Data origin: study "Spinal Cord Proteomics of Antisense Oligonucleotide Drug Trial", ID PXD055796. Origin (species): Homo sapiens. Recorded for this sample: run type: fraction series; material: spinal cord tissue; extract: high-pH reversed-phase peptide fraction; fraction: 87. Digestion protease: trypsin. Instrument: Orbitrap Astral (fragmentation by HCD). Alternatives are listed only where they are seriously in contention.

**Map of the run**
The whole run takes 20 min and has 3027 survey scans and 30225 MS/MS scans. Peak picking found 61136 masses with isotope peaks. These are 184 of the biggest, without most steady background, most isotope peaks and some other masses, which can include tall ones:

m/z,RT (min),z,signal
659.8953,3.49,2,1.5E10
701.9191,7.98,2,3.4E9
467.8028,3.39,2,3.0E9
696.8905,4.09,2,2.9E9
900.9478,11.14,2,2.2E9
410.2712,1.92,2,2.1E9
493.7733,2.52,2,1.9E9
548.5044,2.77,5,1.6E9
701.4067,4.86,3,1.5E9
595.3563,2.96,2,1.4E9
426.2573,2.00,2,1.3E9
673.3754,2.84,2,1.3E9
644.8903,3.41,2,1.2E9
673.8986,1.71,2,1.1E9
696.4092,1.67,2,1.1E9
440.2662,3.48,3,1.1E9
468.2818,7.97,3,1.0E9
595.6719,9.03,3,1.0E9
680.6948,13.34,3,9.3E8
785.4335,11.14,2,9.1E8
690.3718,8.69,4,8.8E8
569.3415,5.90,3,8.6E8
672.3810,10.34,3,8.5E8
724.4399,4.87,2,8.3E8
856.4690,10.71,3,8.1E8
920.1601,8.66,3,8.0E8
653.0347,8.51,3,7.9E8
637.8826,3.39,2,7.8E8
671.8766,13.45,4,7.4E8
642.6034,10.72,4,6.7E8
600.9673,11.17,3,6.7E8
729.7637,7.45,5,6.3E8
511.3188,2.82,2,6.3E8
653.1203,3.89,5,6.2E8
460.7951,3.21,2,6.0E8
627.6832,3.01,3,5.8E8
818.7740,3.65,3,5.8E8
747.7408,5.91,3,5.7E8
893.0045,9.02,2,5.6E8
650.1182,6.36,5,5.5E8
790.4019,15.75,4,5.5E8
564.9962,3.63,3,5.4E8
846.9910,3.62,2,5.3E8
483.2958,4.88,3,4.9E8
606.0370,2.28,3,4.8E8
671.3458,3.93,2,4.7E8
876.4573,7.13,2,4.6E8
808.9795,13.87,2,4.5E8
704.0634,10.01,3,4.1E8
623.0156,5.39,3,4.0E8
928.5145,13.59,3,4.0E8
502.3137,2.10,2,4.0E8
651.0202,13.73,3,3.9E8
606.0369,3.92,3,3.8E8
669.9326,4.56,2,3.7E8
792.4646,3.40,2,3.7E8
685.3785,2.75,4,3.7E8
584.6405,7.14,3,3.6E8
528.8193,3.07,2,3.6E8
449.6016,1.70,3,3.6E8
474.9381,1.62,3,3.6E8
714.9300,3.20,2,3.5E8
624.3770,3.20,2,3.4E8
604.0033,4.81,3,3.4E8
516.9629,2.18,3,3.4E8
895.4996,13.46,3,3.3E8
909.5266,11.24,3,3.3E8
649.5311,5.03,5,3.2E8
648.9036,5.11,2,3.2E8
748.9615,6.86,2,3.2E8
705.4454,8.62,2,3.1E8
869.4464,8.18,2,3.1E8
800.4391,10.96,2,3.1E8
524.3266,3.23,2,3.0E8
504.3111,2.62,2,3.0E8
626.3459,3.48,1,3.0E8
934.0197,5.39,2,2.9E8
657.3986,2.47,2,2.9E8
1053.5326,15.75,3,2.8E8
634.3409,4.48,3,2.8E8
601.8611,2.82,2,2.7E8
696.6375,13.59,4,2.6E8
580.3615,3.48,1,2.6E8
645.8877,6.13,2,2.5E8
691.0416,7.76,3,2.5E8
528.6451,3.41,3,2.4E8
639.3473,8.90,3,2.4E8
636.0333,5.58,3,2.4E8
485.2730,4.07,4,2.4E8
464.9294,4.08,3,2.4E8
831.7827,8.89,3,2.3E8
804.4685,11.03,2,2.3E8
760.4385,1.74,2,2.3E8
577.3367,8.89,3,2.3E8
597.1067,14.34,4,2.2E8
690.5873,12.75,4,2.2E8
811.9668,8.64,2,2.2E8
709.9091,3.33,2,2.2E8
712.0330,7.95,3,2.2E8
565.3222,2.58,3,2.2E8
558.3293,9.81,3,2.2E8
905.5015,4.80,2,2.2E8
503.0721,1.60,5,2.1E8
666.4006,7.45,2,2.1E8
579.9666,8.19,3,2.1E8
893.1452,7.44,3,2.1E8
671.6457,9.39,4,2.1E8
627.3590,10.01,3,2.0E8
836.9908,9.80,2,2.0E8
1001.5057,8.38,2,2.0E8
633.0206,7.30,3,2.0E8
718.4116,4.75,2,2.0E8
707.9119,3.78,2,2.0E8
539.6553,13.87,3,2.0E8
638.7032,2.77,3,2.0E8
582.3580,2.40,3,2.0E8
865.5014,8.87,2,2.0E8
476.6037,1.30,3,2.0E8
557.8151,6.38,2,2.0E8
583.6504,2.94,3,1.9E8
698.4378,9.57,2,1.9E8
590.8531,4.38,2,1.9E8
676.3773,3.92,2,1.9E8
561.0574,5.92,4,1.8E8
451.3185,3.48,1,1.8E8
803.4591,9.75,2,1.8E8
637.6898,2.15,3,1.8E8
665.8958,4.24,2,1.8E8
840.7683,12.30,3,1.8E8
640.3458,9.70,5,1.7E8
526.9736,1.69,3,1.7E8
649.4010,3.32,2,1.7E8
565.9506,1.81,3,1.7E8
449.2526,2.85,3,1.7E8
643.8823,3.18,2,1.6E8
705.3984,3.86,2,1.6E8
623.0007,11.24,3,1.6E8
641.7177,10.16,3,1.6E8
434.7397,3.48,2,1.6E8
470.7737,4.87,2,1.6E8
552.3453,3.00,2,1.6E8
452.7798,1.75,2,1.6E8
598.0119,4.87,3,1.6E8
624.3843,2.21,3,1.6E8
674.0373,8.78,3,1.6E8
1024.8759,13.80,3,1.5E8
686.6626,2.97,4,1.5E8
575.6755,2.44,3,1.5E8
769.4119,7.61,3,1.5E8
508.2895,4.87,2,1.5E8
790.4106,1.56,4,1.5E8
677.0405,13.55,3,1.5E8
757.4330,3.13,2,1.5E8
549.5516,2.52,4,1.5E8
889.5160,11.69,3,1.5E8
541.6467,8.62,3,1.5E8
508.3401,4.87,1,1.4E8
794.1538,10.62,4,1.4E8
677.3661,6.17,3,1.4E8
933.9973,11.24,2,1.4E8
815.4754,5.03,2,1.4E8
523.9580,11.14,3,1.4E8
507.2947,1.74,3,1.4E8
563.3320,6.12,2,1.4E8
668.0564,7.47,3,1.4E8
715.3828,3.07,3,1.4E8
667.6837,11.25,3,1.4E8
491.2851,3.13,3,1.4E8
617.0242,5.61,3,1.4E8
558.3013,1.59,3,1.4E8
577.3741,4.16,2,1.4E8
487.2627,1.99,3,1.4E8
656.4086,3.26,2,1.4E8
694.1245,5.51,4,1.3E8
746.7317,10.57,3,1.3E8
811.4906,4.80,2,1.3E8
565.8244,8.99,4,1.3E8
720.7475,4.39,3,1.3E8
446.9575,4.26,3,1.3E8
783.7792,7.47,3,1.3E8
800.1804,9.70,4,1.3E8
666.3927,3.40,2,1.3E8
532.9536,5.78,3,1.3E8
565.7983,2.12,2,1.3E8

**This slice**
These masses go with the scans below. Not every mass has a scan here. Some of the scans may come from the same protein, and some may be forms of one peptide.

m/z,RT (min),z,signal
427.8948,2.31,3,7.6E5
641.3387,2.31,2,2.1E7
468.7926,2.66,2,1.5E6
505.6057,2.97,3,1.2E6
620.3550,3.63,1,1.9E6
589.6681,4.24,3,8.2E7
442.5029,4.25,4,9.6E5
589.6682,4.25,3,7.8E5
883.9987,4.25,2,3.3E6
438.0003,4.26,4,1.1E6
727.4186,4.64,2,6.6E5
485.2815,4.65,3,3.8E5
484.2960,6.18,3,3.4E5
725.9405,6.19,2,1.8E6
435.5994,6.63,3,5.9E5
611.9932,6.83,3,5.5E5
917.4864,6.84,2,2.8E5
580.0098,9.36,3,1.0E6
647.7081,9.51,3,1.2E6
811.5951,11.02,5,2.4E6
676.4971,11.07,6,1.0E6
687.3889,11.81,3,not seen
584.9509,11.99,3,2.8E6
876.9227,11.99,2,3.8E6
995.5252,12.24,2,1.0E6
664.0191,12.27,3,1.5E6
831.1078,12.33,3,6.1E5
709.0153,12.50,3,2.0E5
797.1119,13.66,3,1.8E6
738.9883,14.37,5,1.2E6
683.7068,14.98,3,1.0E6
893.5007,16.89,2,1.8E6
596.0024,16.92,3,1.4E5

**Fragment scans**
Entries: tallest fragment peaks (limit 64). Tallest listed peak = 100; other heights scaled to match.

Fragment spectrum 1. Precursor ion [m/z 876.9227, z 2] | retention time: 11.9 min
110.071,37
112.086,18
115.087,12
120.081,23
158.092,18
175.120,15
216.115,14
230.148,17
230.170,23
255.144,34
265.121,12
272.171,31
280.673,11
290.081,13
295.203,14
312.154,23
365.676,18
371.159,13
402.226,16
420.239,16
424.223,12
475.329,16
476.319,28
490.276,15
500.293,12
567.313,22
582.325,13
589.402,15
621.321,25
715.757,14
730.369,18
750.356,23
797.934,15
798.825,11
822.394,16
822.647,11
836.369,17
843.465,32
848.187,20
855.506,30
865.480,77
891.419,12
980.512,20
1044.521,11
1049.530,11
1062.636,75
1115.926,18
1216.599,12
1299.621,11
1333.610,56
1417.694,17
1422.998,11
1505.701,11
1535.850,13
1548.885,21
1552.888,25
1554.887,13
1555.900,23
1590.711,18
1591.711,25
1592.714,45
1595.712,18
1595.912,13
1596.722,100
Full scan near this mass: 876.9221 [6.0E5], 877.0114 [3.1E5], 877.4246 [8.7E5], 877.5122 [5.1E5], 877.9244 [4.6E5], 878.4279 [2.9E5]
Possible identities:
1) (tmtpro)-DFYLC(cam)EMAFPR, probability 99%
Ions assigned:
1333.610: y10
255.144: y2-NH3
843.465: b4
272.171: y2
621.321: y5
750.356: y6
120.081: F immonium
567.313: b2
730.369: b3
112.086: R-NH3 immonium
158.092: y1-NH3
420.239: b1
175.120: y1
490.276: y4
424.223: int. FYL

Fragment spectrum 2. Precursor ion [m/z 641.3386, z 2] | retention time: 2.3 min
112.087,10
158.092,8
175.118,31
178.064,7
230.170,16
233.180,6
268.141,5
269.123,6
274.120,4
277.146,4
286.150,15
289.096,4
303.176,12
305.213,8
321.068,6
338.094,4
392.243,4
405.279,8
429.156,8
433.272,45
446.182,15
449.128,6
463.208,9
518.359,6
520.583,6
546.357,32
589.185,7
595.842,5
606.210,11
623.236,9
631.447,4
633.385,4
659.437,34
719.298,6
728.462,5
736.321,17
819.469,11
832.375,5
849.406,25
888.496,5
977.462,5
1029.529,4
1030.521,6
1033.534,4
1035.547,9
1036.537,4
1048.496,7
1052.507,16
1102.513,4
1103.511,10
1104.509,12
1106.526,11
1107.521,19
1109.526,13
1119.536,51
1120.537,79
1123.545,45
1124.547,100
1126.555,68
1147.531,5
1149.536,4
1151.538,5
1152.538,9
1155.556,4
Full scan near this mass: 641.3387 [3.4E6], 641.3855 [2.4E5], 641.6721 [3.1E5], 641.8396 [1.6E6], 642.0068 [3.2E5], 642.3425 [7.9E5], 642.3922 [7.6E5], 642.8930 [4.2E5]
Possible identities:
1) (tmtpro)-QILC(cam)C(cam)QR, probability 99%
Ions assigned:
433.272: b1
659.437: b3
546.357: b2
175.118: y1
849.406: y6
736.321: y5
286.150: y2-NH3
446.182: y3-NH3
303.176: y2
819.469: b4
606.210: y4-NH3
112.087: R-NH3 immonium
623.236: y4
463.208: y3
158.092: y1-NH3
305.213: tag ion
405.279: a1
449.128: int. C(cam)C(cam)Q
518.359: a2
719.298: y5-NH3
832.375: y6-NH3
631.447: a3

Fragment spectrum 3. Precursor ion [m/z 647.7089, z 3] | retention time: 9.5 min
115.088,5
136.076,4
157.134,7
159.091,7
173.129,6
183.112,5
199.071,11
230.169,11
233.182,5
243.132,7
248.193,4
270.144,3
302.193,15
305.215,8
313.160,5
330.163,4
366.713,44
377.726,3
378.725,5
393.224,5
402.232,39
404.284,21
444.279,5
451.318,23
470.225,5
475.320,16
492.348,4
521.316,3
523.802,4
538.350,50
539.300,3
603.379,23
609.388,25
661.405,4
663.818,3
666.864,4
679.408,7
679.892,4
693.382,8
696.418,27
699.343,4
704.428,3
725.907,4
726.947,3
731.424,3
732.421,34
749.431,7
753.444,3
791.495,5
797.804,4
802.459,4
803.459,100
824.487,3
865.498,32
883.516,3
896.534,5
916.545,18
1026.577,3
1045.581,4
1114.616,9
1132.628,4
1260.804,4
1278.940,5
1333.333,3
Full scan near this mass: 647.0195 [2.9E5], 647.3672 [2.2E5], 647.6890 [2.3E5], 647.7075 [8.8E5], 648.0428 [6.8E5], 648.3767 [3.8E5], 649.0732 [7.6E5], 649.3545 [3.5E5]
Possible identities:
1) (tmtpro)-VAQEAIESLSASK(tmtpro), probability 99%
Ions assigned:
803.459: b5
538.350: y2
732.421: b4
696.418: y4
609.388: y3
451.318: y1
603.379: b3
404.284: b1
916.545: b6
475.320: b2
1114.616: b8-H2O
305.215: tag ion
243.132: int. IE
896.534: y6
791.495: y5-H2O
1132.628: b8
1045.581: b7
330.163: int. IES
521.316: y2-NH3
704.428: a4

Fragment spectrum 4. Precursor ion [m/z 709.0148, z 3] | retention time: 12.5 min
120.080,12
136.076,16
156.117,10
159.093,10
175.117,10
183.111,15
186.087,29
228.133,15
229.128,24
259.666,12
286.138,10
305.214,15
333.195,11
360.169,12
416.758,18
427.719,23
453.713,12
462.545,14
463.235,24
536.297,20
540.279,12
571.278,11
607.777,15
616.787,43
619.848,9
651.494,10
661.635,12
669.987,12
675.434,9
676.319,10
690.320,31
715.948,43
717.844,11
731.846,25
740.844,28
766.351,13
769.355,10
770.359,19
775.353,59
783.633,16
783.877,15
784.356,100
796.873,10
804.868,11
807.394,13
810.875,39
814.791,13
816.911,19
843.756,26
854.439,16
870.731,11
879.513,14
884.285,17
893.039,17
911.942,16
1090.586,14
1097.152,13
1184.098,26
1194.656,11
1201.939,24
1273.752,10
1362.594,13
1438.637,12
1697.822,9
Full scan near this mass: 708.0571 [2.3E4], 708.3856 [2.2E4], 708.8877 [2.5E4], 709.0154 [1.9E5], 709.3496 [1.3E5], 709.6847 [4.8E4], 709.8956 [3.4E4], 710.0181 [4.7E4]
Possible identities:
1) (tmtpro)-DRYDAFC(cam)FTSALAGQV, probability 75%
2) none of these, probability 25%
Ions assigned:
784.356: b10(2+)
775.353: b10-H2O(2+)
616.787: b7(2+)
810.875: b11-H2O(2+)
690.320: b8(2+)
740.844: b9(2+)
731.846: b9-H2O(2+)
463.235: b5(2+)
427.719: b4(2+)
911.942: b13(2+)
854.439: b4
136.076: Y immonium
607.777: b7-H2O(2+)
228.133: y2-H2O
305.214: tag ion
1362.594: b8-NH3
120.080: F immonium
286.138: y3-NH3

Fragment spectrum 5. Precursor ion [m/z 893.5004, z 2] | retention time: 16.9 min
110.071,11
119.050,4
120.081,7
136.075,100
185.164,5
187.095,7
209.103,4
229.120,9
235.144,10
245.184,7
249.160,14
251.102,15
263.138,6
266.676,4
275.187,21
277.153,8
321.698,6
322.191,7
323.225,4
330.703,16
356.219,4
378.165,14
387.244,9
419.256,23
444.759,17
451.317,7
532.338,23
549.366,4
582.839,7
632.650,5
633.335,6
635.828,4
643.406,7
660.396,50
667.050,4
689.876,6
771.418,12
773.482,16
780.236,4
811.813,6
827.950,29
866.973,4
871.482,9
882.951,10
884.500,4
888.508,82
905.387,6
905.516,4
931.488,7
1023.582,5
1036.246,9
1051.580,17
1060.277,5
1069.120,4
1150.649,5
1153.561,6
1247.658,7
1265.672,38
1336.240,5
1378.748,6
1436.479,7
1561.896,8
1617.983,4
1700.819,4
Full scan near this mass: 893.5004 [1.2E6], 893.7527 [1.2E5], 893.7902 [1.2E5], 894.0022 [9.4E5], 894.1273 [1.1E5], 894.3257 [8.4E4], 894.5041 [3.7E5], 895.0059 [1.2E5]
Possible identities:
1) (tmtpro)-NLQLDYVDLYLI, probability 99%
Ions assigned:
136.075: Y immonium
888.508: b5
660.396: b3
1265.672: b8
419.256: b1
532.338: b2
1051.580: b6
773.482: b4
378.165: int. DYV
249.160: int. LY-CO
235.144: int. YV-CO
871.482: b5-NH3
229.120: int. LD
277.153: int. LY
1247.658: b8-H2O
245.184: y2
263.138: int. YV
1378.748: b9
1150.649: b7
1023.582: a6
884.500: precursor-H2O(2+)

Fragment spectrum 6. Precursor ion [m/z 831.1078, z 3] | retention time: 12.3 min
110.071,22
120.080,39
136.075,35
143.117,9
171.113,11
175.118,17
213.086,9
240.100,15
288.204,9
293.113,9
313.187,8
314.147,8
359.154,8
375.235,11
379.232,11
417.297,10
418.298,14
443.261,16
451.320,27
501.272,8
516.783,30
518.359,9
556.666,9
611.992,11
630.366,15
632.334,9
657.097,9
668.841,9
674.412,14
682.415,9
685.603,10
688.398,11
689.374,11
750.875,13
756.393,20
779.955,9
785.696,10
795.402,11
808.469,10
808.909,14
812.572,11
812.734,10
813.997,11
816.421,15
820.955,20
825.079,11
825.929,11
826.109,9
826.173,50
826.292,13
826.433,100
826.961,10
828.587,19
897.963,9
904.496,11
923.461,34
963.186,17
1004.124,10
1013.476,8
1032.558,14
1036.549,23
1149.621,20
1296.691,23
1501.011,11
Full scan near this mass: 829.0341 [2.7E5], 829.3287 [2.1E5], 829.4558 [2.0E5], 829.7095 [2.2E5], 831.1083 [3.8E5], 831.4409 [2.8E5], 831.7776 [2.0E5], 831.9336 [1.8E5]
Possible identities:
1) (tmtpro)-LQQTQEYFIIQYQESLR, probability 99%
Ions assigned:
120.080: F immonium
136.075: Y immonium
923.461: y7
1036.549: y8
1296.691: y10
1149.621: y9
175.118: y1
1032.558: b6
674.412: b3
418.298: b1
375.235: y3
795.402: y6
288.204: y2
632.334: y5
518.359: a2
359.154: int. TQE

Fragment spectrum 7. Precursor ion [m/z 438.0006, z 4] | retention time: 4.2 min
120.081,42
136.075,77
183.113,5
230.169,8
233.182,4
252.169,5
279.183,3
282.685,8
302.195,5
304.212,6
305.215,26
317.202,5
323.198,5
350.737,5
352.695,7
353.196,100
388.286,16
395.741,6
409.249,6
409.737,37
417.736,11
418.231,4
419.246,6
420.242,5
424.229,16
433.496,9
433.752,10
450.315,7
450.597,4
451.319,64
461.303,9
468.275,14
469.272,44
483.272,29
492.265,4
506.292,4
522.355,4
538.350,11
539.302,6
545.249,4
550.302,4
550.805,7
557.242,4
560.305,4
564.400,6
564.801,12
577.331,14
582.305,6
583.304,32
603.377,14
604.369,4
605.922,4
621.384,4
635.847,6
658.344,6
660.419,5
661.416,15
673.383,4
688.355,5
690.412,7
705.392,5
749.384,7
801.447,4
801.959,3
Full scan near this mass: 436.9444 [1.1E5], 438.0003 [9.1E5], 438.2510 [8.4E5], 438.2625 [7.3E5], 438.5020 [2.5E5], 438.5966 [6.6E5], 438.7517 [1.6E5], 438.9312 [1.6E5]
Possible identities:
1) (tmtpro)-REDIFYT(-h2o)SK(tmtpro), probability 85%
2) none of these, probability 15%
Ions assigned:
353.196: b3(2+)
136.075: Y immonium
451.319: y1
120.081: F immonium
409.737: b4(2+)
483.272: b5(2+)
305.215: tag ion
603.377: y3-H2O
564.801: b6(2+)
538.350: y2
433.496: precursor-H2O(4+)
302.195: y3-H2O(2+)
688.355: b3-NH3
705.392: b3
621.384: y3
801.447: b4-NH3
604.369: y3-NH3

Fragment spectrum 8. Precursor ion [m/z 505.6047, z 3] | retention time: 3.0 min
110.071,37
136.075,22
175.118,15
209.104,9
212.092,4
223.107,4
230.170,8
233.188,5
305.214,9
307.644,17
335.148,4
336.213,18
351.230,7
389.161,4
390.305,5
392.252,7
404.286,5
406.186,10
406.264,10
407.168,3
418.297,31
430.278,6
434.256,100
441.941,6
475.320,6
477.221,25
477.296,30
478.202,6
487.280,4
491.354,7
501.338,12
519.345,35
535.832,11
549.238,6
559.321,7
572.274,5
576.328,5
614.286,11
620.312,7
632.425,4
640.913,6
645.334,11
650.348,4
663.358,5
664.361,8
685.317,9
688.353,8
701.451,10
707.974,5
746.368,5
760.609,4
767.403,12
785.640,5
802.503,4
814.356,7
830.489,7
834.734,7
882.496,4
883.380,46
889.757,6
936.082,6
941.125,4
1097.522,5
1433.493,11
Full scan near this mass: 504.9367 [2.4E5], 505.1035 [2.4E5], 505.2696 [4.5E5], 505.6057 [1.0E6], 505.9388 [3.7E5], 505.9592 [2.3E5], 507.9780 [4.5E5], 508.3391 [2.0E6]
Possible identities:
1) (tmtpro)-LTLS(-h2o)EAHAAC(cam)R, probability 90%
Ions assigned:
883.380: y8
110.071: H immonium
519.345: b2
418.297: b1
477.221: y4
307.644: y5(2+)
175.118: y1
501.338: b2-H2O
614.286: y5
406.186: y3
701.451: b4
209.104: int. AH
685.317: y6
305.214: tag ion
814.356: y7
830.489: b5
491.354: a2
390.305: a1
1097.522: y10
632.425: b3
389.161: y3-NH3
335.148: y2
407.168: int. S(-h2o)EAH

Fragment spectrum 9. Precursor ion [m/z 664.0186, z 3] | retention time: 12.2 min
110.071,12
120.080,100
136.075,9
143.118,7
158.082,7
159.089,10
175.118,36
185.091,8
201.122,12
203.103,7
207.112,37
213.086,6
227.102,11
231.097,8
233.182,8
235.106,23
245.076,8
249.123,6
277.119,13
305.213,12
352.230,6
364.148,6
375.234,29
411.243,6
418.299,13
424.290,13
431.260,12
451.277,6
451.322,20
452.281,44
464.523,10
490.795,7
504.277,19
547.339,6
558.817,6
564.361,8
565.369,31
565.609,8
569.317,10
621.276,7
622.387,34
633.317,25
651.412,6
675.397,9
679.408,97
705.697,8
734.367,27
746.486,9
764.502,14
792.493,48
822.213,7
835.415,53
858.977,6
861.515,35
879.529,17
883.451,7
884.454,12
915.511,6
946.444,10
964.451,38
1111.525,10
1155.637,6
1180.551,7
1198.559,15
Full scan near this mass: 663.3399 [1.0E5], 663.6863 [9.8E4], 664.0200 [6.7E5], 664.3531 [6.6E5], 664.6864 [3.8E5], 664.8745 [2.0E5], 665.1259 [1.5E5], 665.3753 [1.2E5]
Possible identities:
1) (tmtpro)-FIGGLSFETTEESLR, probability 99%
Ions assigned:
120.080: F immonium
679.408: b4
835.415: y7
792.493: b5
452.281: b1
964.451: y8
207.112: int. SF-CO
175.118: y1
861.515: b6-H2O
622.387: b3
565.369: b2
375.234: y3
734.367: y6
633.317: y5
235.106: int. SF
504.277: y4
879.529: b6
1198.559: y10
764.502: a5
277.119: int. FE
424.290: a1
305.213: tag ion
201.122: int. LS
1111.525: y9
946.444: y8-H2O
231.097: int. ET
185.091: int. TT-H2O
1180.551: y10-H2O
203.103: int. TT
249.123: int. FE-CO
213.086: int. ET-H2O
651.412: a4
364.148: int. SFE
1155.637: b8

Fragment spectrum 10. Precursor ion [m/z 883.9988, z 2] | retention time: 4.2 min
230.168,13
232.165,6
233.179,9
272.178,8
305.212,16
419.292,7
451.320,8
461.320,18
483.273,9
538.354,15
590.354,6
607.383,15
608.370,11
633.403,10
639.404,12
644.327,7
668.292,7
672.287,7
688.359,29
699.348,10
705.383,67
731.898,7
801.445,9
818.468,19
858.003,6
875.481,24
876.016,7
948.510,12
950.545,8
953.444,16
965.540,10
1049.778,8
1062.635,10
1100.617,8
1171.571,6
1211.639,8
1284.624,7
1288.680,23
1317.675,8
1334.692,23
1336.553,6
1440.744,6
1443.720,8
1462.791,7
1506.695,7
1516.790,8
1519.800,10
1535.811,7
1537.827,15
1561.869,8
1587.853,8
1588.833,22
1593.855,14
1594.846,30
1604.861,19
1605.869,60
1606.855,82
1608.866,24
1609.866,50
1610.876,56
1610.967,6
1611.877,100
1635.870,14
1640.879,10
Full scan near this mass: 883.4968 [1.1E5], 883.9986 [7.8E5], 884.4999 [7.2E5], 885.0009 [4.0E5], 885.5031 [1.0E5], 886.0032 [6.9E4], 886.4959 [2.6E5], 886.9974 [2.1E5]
Relative to scan 7, the neutral mass is about 18.01 Da heavier. The peaks in common include that scan's b3, b5(2+), y1 and y2. Moved by the same mass: scan 7's y3 to 639.404.
Possible identities:
1) (tmtpro)-REDIFYTSK(tmtpro), probability 99%
Ions assigned:
705.383: b3
688.359: b3-NH3
875.481: precursor-NH3(2+)
1288.680: y8-H2O
818.468: b4
461.320: b1
305.212: tag ion
538.354: y2
948.510: b5-NH3
639.404: y3
965.540: b5
1062.635: y6
483.273: b5(2+)
801.445: b4-NH3
1211.639: b7-H2O
451.320: y1
590.354: b2

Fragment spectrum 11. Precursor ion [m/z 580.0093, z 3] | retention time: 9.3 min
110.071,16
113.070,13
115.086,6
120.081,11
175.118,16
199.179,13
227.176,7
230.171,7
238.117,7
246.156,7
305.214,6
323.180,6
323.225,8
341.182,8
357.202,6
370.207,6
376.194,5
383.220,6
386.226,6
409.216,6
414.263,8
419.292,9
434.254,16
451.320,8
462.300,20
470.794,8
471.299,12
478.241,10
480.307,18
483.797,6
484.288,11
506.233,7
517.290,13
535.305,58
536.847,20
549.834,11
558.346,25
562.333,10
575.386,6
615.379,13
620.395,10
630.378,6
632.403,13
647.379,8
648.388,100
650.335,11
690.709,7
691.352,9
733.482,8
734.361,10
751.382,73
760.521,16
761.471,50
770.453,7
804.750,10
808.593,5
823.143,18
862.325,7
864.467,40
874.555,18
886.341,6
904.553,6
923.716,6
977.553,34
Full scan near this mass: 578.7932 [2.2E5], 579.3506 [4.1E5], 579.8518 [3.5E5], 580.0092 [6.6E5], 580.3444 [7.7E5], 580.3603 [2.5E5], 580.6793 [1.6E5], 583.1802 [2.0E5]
Possible identities:
1) (tmtpro)-ETLILITN(-nh3)GLHAR, probability 70%
2) none of these, probability 30%
Ions assigned:
648.388: b3
751.382: y7
535.305: b2
761.471: b4
864.467: y8
977.553: y9
874.555: b5
434.254: b1
110.071: H immonium
175.118: y1
517.290: b2-H2O
199.179: int. LI-CO
650.335: y6
620.395: a3
734.361: y7-NH3
246.156: y2
227.176: int. LI
630.378: b3-H2O
305.214: tag ion
376.194: y7(2+)

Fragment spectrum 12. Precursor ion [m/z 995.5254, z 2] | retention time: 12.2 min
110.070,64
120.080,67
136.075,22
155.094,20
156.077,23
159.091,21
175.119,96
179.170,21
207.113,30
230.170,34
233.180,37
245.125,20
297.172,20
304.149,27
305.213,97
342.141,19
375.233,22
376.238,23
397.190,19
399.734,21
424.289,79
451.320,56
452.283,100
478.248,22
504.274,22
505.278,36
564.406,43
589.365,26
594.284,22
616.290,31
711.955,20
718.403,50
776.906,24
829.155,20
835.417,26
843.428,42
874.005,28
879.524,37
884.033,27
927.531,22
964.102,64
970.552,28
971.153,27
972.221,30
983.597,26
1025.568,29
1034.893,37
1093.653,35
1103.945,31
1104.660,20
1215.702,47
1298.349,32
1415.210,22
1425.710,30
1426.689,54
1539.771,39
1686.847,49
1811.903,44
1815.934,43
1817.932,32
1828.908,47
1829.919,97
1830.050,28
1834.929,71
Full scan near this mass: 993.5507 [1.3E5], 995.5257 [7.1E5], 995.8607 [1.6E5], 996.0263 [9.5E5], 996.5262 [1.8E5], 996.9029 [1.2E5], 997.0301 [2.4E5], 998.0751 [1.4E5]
Same neutral mass as scan 9, in a different charge state and at about the same time. Shared peaks include scan 9's b1, b6, y1, y3, y4 and y7.
Possible identities:
1) (tmtpro)-FIGGLSFETTEESLR, probability 99%
Ions assigned:
452.283: b1
305.213: tag ion
175.119: y1
424.289: a1
120.080: F immonium
1815.934: b14
879.524: b6
616.290: y5-NH3
835.417: y7
375.233: y3
504.274: y4

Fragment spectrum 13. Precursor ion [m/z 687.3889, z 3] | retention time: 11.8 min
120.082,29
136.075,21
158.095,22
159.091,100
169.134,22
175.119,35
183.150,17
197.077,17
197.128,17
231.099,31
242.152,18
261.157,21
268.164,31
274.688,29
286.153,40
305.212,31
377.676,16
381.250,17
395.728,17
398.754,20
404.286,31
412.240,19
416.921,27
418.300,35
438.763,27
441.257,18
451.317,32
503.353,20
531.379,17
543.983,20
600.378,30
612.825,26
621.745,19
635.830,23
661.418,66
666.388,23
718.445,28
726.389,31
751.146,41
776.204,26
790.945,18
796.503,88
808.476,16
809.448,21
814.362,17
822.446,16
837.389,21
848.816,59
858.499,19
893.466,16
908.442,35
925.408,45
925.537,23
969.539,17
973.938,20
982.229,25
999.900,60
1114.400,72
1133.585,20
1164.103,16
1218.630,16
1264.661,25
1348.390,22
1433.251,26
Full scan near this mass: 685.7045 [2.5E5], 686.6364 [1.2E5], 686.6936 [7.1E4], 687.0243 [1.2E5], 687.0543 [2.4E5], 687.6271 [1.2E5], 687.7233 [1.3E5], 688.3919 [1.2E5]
Possible identities:
1) (tmtpro)-VVSAGWTEEPVALIQR with an M+1 precursor, probability 99%
Ions assigned:
159.091: W immonium
796.503: y7
661.418: b4
286.153: y2-NH3
175.119: y1
726.389: y13-H2O(2+)
404.286: b1
268.164: int. PVA
305.212: tag ion
600.378: y5
718.445: b5
925.537: y8
158.095: y1-NH3
398.754: y7(2+)
503.353: b2
381.250: int. PVAL

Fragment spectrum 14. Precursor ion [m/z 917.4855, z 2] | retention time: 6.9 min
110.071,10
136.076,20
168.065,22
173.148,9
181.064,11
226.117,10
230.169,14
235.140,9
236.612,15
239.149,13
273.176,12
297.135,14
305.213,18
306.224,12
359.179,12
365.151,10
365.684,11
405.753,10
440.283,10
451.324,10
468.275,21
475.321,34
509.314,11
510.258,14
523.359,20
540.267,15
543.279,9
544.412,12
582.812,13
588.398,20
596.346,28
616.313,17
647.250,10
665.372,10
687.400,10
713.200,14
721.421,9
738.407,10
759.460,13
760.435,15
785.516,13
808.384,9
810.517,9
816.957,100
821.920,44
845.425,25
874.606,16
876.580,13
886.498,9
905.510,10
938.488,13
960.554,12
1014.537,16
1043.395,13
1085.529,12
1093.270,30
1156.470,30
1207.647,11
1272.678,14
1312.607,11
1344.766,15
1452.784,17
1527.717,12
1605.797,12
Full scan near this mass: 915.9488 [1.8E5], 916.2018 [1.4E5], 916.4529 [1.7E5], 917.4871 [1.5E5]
Possible identities:
1) (tmtpro)-YQFNYYEAK(tmtpro), probability 90%
Ions assigned:
596.346: b2
468.275: b1
136.076: Y immonium
305.213: tag ion
1312.607: b7
440.283: a1
451.324: y1

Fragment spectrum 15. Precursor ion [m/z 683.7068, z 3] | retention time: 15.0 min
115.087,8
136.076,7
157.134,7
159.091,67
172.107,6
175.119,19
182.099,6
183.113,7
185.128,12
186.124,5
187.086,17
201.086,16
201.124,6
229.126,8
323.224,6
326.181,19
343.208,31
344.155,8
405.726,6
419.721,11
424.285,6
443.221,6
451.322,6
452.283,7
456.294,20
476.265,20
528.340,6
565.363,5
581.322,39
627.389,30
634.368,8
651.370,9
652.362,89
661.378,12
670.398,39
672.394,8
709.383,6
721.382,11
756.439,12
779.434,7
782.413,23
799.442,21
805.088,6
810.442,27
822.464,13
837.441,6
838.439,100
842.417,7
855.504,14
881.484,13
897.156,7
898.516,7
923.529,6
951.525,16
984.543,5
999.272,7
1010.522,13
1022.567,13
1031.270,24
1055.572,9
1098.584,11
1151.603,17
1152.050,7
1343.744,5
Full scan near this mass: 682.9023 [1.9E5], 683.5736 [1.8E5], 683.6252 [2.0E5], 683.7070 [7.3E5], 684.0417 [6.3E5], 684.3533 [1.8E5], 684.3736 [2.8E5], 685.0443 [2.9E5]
Possible identities:
1) (tmtpro)-FEAWLAEVEGR(cit)LPAR, probability 90%
Ions assigned:
838.439: b4
652.362: b3
159.091: W immonium
581.322: b2
670.398: y6
343.208: y3
810.442: a4
782.413: y7-NH3
799.442: y7
456.294: y4
326.181: y3-NH3
175.119: y1
1151.603: b7
201.086: int. EA
951.525: b5
881.484: y8-NH3
1022.567: b6
1010.522: y9-NH3
185.128: int. LA
1098.584: y10
344.155: int. EGR(cit)
229.126: y2-NH3
452.283: b1
898.516: y8
157.134: int. LA-CO
923.529: a5
172.107: y3(2+)
424.285: a1
443.221: int. VEGR(cit)

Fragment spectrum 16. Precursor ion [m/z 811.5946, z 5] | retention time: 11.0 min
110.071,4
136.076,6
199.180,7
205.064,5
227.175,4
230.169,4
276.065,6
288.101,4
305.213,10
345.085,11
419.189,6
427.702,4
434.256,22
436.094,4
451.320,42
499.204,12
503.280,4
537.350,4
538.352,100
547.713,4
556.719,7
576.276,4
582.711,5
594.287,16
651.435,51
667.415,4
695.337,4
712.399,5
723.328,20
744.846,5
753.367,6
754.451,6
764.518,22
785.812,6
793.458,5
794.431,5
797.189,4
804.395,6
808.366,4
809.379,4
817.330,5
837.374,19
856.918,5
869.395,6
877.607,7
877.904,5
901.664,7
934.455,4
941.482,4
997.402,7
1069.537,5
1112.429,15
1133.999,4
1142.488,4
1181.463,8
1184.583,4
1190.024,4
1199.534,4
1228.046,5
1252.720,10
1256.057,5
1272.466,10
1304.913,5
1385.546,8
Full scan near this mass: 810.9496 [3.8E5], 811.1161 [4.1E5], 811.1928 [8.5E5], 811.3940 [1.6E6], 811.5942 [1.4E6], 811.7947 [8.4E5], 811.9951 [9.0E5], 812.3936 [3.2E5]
Possible identities:
1) (tmtpro)-EC(cam)ENC(cam)DC(cam)LQGFQLTHSLGGGTGSGM(ox)GTLLISK(tmtpro) with an M+2 precursor, probability 90%
Ions assigned:
538.352: y2
651.435: y3
451.320: y1
434.256: b1
764.518: y4
723.328: b3
837.374: b4
594.287: b2
1112.429: b6
1272.466: b7
305.213: tag ion
1385.546: b8
997.402: b5
877.607: y5
199.180: int. LL-CO
276.065: int. C(cam)D
205.064: int. GM(ox)
1256.057: b19(2+)
695.337: a3
809.379: a4
1190.024: b17-H2O(2+)
1142.488: b16(2+)
576.276: b2-H2O
110.071: H immonium
227.175: int. LL
436.094: int. C(cam)DC(cam)

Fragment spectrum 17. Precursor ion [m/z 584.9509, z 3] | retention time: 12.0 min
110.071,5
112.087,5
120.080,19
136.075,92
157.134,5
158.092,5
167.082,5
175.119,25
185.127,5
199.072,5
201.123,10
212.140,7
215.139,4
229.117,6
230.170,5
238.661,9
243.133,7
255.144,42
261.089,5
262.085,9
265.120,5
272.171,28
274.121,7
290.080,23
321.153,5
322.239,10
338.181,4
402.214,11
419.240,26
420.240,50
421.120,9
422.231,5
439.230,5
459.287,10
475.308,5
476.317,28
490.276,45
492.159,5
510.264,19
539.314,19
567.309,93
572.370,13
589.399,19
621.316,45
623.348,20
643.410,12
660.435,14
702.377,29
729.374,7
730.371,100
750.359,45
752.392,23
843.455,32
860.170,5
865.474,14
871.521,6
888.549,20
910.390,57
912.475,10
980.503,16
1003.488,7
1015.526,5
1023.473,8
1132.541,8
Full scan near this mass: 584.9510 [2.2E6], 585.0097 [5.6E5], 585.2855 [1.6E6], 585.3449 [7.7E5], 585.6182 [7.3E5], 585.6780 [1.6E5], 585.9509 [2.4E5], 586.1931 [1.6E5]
Same neutral mass as scan 1, in a different charge state and at about the same time. Shared peaks include scan 1's b2, b3, b4, y1, y2, y4, y5 and y6.
Possible identities:
1) (tmtpro)-DFYLC(cam)EMAFPR, probability 99%
Ions assigned:
730.371: b3
567.309: b2
136.075: Y immonium
910.390: y7
420.240: b1
490.276: y4
621.316: y5
750.359: y6
255.144: y2-NH3
843.455: b4
702.377: a3
272.171: y2
419.240: y3
175.119: y1
290.080: int. C(cam)E
539.314: a2
120.080: F immonium
402.214: y3-NH3
262.085: int. C(cam)E-CO
421.120: int. C(cam)EM
1023.473: y8
274.121: int. LC(cam)
1003.488: b5
158.092: y1-NH3
261.089: int. EM
492.159: int. C(cam)EMA
112.087: R-NH3 immonium

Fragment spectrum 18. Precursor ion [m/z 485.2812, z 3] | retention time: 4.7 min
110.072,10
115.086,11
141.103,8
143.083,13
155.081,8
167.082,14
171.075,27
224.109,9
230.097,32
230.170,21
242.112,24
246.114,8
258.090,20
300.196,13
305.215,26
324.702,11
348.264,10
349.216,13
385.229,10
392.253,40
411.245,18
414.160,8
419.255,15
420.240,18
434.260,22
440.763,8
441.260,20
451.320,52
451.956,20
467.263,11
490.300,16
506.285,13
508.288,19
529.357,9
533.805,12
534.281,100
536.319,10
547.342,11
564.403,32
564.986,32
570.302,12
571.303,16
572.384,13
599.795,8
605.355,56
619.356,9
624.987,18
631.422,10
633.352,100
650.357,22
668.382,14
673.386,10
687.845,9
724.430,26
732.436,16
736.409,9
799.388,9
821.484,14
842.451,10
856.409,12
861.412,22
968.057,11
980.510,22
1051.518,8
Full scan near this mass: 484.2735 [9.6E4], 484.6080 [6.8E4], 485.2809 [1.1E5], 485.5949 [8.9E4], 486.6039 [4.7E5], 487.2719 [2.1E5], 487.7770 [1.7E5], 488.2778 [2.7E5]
Possible identities:
1) (tmtpro)-DNVPC(cam)LK(tmtpro), probability 99%
Ions assigned:
633.352: b3
534.281: b2
605.355: a3
451.320: y1
564.403: y2
305.215: tag ion
724.430: y3
420.240: b1
411.245: y4(2+)
821.484: y4
506.285: a2

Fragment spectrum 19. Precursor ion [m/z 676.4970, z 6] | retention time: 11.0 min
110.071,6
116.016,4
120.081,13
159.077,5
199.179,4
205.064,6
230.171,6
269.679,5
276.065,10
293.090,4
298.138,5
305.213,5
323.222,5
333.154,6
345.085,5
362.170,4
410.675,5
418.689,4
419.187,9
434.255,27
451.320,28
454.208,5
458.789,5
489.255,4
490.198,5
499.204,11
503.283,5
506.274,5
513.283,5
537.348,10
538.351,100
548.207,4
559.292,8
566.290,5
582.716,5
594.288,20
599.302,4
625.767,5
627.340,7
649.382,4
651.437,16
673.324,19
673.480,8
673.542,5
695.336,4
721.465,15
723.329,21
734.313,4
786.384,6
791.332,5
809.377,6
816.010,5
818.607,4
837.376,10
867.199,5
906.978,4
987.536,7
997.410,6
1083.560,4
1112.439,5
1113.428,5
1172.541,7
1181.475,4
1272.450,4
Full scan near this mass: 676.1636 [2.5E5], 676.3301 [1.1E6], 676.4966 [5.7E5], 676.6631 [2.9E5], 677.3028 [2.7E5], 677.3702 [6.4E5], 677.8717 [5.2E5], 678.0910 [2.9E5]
Possible identities:
1) (tmtpro)-EC(cam)ENC(cam)DC(cam)LQGFQLTHSLGGGTGSGM(ox)GTLLISK(tmtpro) with an M+2 precursor, probability 85%
2) none of these, probability 15%
Ions assigned:
538.351: y2
451.320: y1
434.255: b1
723.329: b3
594.288: b2
673.324: precursor-NH3(6+)
651.437: y3
120.081: F immonium
837.376: b4
276.065: int. C(cam)D
333.154: int. QGF
110.071: H immonium
997.410: b5
809.377: a4
205.064: int. GM(ox)
269.679: y2(2+)
159.077: int. GT
566.290: a2
1112.439: b6
305.213: tag ion
695.336: a3
1272.450: b7

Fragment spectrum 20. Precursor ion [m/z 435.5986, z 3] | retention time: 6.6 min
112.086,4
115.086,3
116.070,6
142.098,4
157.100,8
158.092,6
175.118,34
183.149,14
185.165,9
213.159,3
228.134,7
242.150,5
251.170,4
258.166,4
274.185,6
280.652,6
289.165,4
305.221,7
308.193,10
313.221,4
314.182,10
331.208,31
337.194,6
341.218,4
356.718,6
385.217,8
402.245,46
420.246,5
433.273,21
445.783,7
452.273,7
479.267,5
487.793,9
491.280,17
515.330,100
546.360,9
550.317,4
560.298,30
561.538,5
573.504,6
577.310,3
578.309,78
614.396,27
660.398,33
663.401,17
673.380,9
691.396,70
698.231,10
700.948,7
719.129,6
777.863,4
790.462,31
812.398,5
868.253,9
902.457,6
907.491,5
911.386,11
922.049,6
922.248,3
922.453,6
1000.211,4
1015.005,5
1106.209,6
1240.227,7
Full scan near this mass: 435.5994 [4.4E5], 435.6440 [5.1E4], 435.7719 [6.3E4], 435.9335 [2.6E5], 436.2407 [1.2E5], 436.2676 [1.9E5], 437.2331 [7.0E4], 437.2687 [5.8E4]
Possible identities:
1) (tmtpro)-DASLVIAGVR, probability 99%
Ions assigned:
515.330: y5
578.309: b3
691.396: b4
402.245: y4
175.118: y1
790.462: b5
331.208: y3
560.298: b3-H2O
614.396: y6
491.280: b2
663.401: a4
314.182: y3-NH3
673.380: b4-H2O
185.165: int. LV-CO
385.217: y4-NH3
228.134: int. AGV
158.092: y1-NH3
274.185: y2
420.246: b1
242.150: int. IAG
258.166: y5(2+)
550.317: a3
341.218: int. VIAG
112.086: R-NH3 immonium
213.159: int. LV

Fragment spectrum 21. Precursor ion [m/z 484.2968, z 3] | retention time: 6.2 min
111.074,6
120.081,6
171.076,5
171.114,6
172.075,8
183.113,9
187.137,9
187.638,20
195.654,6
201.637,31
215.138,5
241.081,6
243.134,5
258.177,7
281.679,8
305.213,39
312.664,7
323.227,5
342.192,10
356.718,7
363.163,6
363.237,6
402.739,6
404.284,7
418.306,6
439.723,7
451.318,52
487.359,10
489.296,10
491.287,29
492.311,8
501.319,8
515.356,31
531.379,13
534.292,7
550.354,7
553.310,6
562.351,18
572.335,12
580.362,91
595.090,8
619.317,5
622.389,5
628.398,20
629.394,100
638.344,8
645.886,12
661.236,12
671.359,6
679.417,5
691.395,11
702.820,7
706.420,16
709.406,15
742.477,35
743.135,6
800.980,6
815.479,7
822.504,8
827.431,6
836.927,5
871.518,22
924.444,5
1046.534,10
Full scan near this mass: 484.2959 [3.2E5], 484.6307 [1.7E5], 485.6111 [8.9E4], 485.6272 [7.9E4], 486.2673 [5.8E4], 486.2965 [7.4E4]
Possible identities:
1) (tmtpro)-PLNLEEK(tmtpro), probability 85%
2) none of these, probability 15%
Ions assigned:
629.394: b3
580.362: y2
451.318: y1
305.213: tag ion
742.477: b4
515.356: b2
871.518: b5
562.351: y2-H2O
709.406: y3
691.395: y3-H2O
487.359: a2
281.679: y2-H2O(2+)
402.739: y4-H2O(2+)
215.138: int. LE-CO
243.134: int. LE

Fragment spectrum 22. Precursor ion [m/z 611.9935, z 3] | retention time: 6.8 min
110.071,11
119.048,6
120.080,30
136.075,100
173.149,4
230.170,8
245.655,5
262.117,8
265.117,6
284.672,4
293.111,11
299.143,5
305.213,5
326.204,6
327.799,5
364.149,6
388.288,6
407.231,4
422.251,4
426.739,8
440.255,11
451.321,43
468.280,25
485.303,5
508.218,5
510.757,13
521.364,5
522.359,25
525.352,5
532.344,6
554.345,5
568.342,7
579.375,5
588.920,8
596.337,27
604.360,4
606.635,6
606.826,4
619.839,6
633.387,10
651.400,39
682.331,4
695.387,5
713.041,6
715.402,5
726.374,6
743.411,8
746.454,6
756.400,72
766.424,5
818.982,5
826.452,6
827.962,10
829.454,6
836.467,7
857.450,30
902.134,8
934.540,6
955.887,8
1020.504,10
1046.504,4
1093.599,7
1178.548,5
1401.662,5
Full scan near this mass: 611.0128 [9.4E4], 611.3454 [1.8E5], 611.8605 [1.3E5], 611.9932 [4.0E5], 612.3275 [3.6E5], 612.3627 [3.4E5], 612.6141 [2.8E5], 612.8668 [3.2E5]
Same neutral mass as scan 14, in a different charge state and at about the same time. Recurring here: that scan's b1, b2 and y1.
Possible identities:
1) (tmtpro)-YQFNYYEAK(tmtpro), probability 99%
Ions assigned:
136.075: Y immonium
451.321: y1
651.400: y3
857.450: b4
120.080: F immonium
596.337: b2
522.359: y2
468.280: b1
1020.504: b5
633.387: y3-H2O
262.117: int. FN
743.411: b3
568.342: a2
726.374: b3-NH3
364.149: int. YEA
326.204: y3(2+)
829.454: a4
305.213: tag ion
715.402: a3

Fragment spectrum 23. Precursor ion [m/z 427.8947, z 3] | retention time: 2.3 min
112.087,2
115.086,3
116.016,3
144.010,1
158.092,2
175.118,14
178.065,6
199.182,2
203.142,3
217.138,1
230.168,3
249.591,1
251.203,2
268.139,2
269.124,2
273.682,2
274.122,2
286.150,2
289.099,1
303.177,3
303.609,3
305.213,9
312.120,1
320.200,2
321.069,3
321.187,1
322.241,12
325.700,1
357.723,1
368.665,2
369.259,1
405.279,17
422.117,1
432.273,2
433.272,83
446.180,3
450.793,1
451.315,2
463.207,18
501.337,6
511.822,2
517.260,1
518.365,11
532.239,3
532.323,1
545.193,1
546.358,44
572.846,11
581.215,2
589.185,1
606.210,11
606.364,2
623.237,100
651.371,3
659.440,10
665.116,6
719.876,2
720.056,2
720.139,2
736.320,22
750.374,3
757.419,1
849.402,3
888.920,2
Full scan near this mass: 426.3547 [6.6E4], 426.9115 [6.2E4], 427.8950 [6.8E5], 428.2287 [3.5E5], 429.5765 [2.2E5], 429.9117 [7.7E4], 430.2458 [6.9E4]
Same neutral mass as scan 2, at another charge and at about the same time. The peaks in common include that scan's b2, b3, y1, y2, y3, y4, y5 and y6.
Possible identities:
1) (tmtpro)-QILC(cam)C(cam)QR, probability 99%
Ions assigned:
623.237: y4
433.272: b1
546.358: b2
736.320: y5
463.207: y3
405.279: a1
175.118: y1
606.210: y4-NH3
518.365: a2
659.440: b3
305.213: tag ion
321.069: int. C(cam)C(cam)
849.402: y6
446.180: y3-NH3
303.177: y2
303.609: y4-NH3(2+)
286.150: y2-NH3
368.665: y5(2+)
112.087: R-NH3 immonium
158.092: y1-NH3
274.122: int. LC(cam)
312.120: y4(2+)

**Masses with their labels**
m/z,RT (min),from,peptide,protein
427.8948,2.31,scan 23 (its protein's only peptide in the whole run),(tmtpro)-QILC(cam)C(cam)QR,LPAR1 (rests on one peptide)
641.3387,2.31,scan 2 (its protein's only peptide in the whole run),(tmtpro)-QILC(cam)C(cam)QR,LPAR1 (rests on one peptide)
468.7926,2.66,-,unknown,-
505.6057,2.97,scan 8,(tmtpro)-LTLS(-h2o)EAHAAC(cam)R,HAPLN2
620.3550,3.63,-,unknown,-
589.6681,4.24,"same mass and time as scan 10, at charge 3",(tmtpro)-REDIFYTSK(tmtpro),AKR1C1 (or a close relative)
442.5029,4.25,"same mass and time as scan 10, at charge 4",(tmtpro)-REDIFYTSK(tmtpro),AKR1C1 (or a close relative)
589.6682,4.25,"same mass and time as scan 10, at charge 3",(tmtpro)-REDIFYTSK(tmtpro),AKR1C1 (or a close relative)
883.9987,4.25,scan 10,(tmtpro)-REDIFYTSK(tmtpro),AKR1C1 (or a close relative)
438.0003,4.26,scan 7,(tmtpro)-REDIFYT(-h2o)SK(tmtpro),AKR1C1 (or a close relative)
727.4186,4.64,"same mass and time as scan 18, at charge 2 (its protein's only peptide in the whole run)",(tmtpro)-DNVPC(cam)LK(tmtpro),STXBP5 (rests on one peptide)
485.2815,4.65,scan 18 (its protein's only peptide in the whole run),(tmtpro)-DNVPC(cam)LK(tmtpro),STXBP5 (rests on one peptide)
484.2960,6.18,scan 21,(tmtpro)-PLNLEEK(tmtpro),-
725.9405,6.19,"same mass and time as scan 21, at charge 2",(tmtpro)-PLNLEEK(tmtpro),-
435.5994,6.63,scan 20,(tmtpro)-DASLVIAGVR,HAPLN2
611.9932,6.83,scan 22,(tmtpro)-YQFNYYEAK(tmtpro),HAPLN2
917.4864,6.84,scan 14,(tmtpro)-YQFNYYEAK(tmtpro),HAPLN2
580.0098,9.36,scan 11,(tmtpro)-ETLILITN(-nh3)GLHAR (uncertain),"HAPLN2, if the peptide is right"
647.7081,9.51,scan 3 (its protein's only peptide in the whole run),(tmtpro)-VAQEAIESLSASK(tmtpro),DSTYK (rests on one peptide)
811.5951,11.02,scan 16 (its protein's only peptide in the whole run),(tmtpro)-EC(cam)ENC(cam)DC(cam)LQGFQLTHSLGGGTGSGM(ox)GTLLISK(tmtpro) with an M+2 precursor,TUBB3 (rests on one peptide)
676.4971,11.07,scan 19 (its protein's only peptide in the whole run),(tmtpro)-EC(cam)ENC(cam)DC(cam)LQGFQLTHSLGGGTGSGM(ox)GTLLISK(tmtpro) with an M+2 precursor,TUBB3 (rests on one peptide)
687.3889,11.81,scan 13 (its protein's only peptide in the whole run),(tmtpro)-VVSAGWTEEPVALIQR with an M+1 precursor,LYST (rests on one peptide)
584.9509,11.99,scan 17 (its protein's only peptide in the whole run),(tmtpro)-DFYLC(cam)EMAFPR,ILF2 (rests on one peptide)
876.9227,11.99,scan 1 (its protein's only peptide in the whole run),(tmtpro)-DFYLC(cam)EMAFPR,ILF2 (rests on one peptide)
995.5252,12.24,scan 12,(tmtpro)-FIGGLSFETTEESLR,HNRNPA2B1
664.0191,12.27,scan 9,(tmtpro)-FIGGLSFETTEESLR,HNRNPA2B1
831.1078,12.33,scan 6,(tmtpro)-LQQTQEYFIIQYQESLR,STAT5A (or a close relative)
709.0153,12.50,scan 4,(tmtpro)-DRYDAFC(cam)FTSALAGQV (uncertain),"HAPLN2, if the peptide is right"
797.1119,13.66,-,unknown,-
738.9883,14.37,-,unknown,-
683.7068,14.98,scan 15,(tmtpro)-FEAWLAEVEGR(cit)LPAR,FNBP1
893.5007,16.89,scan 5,(tmtpro)-NLQLDYVDLYLI,AKR1C1 (or a close relative)
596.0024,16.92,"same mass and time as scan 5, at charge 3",(tmtpro)-NLQLDYVDLYLI,AKR1C1 (or a close relative)

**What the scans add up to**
- Scans 5, 7 and 10: 2 peptides of Aldo-keto reductase family 1 member C1 (AKR1C1, Q04828). These scans cover residues 76-84 and 105-116 of its 323 residues. Each could also come from a close relative.
- Scans 8, 14, 20 and 22: 3 peptides of Hyaluronan and proteoglycan link protein 2 (HAPLN2, Q9GZV7). These scans cover residues 110-119, 159-167 and 256-266 of its 340 residues. Scans 4 and 11 may belong here too.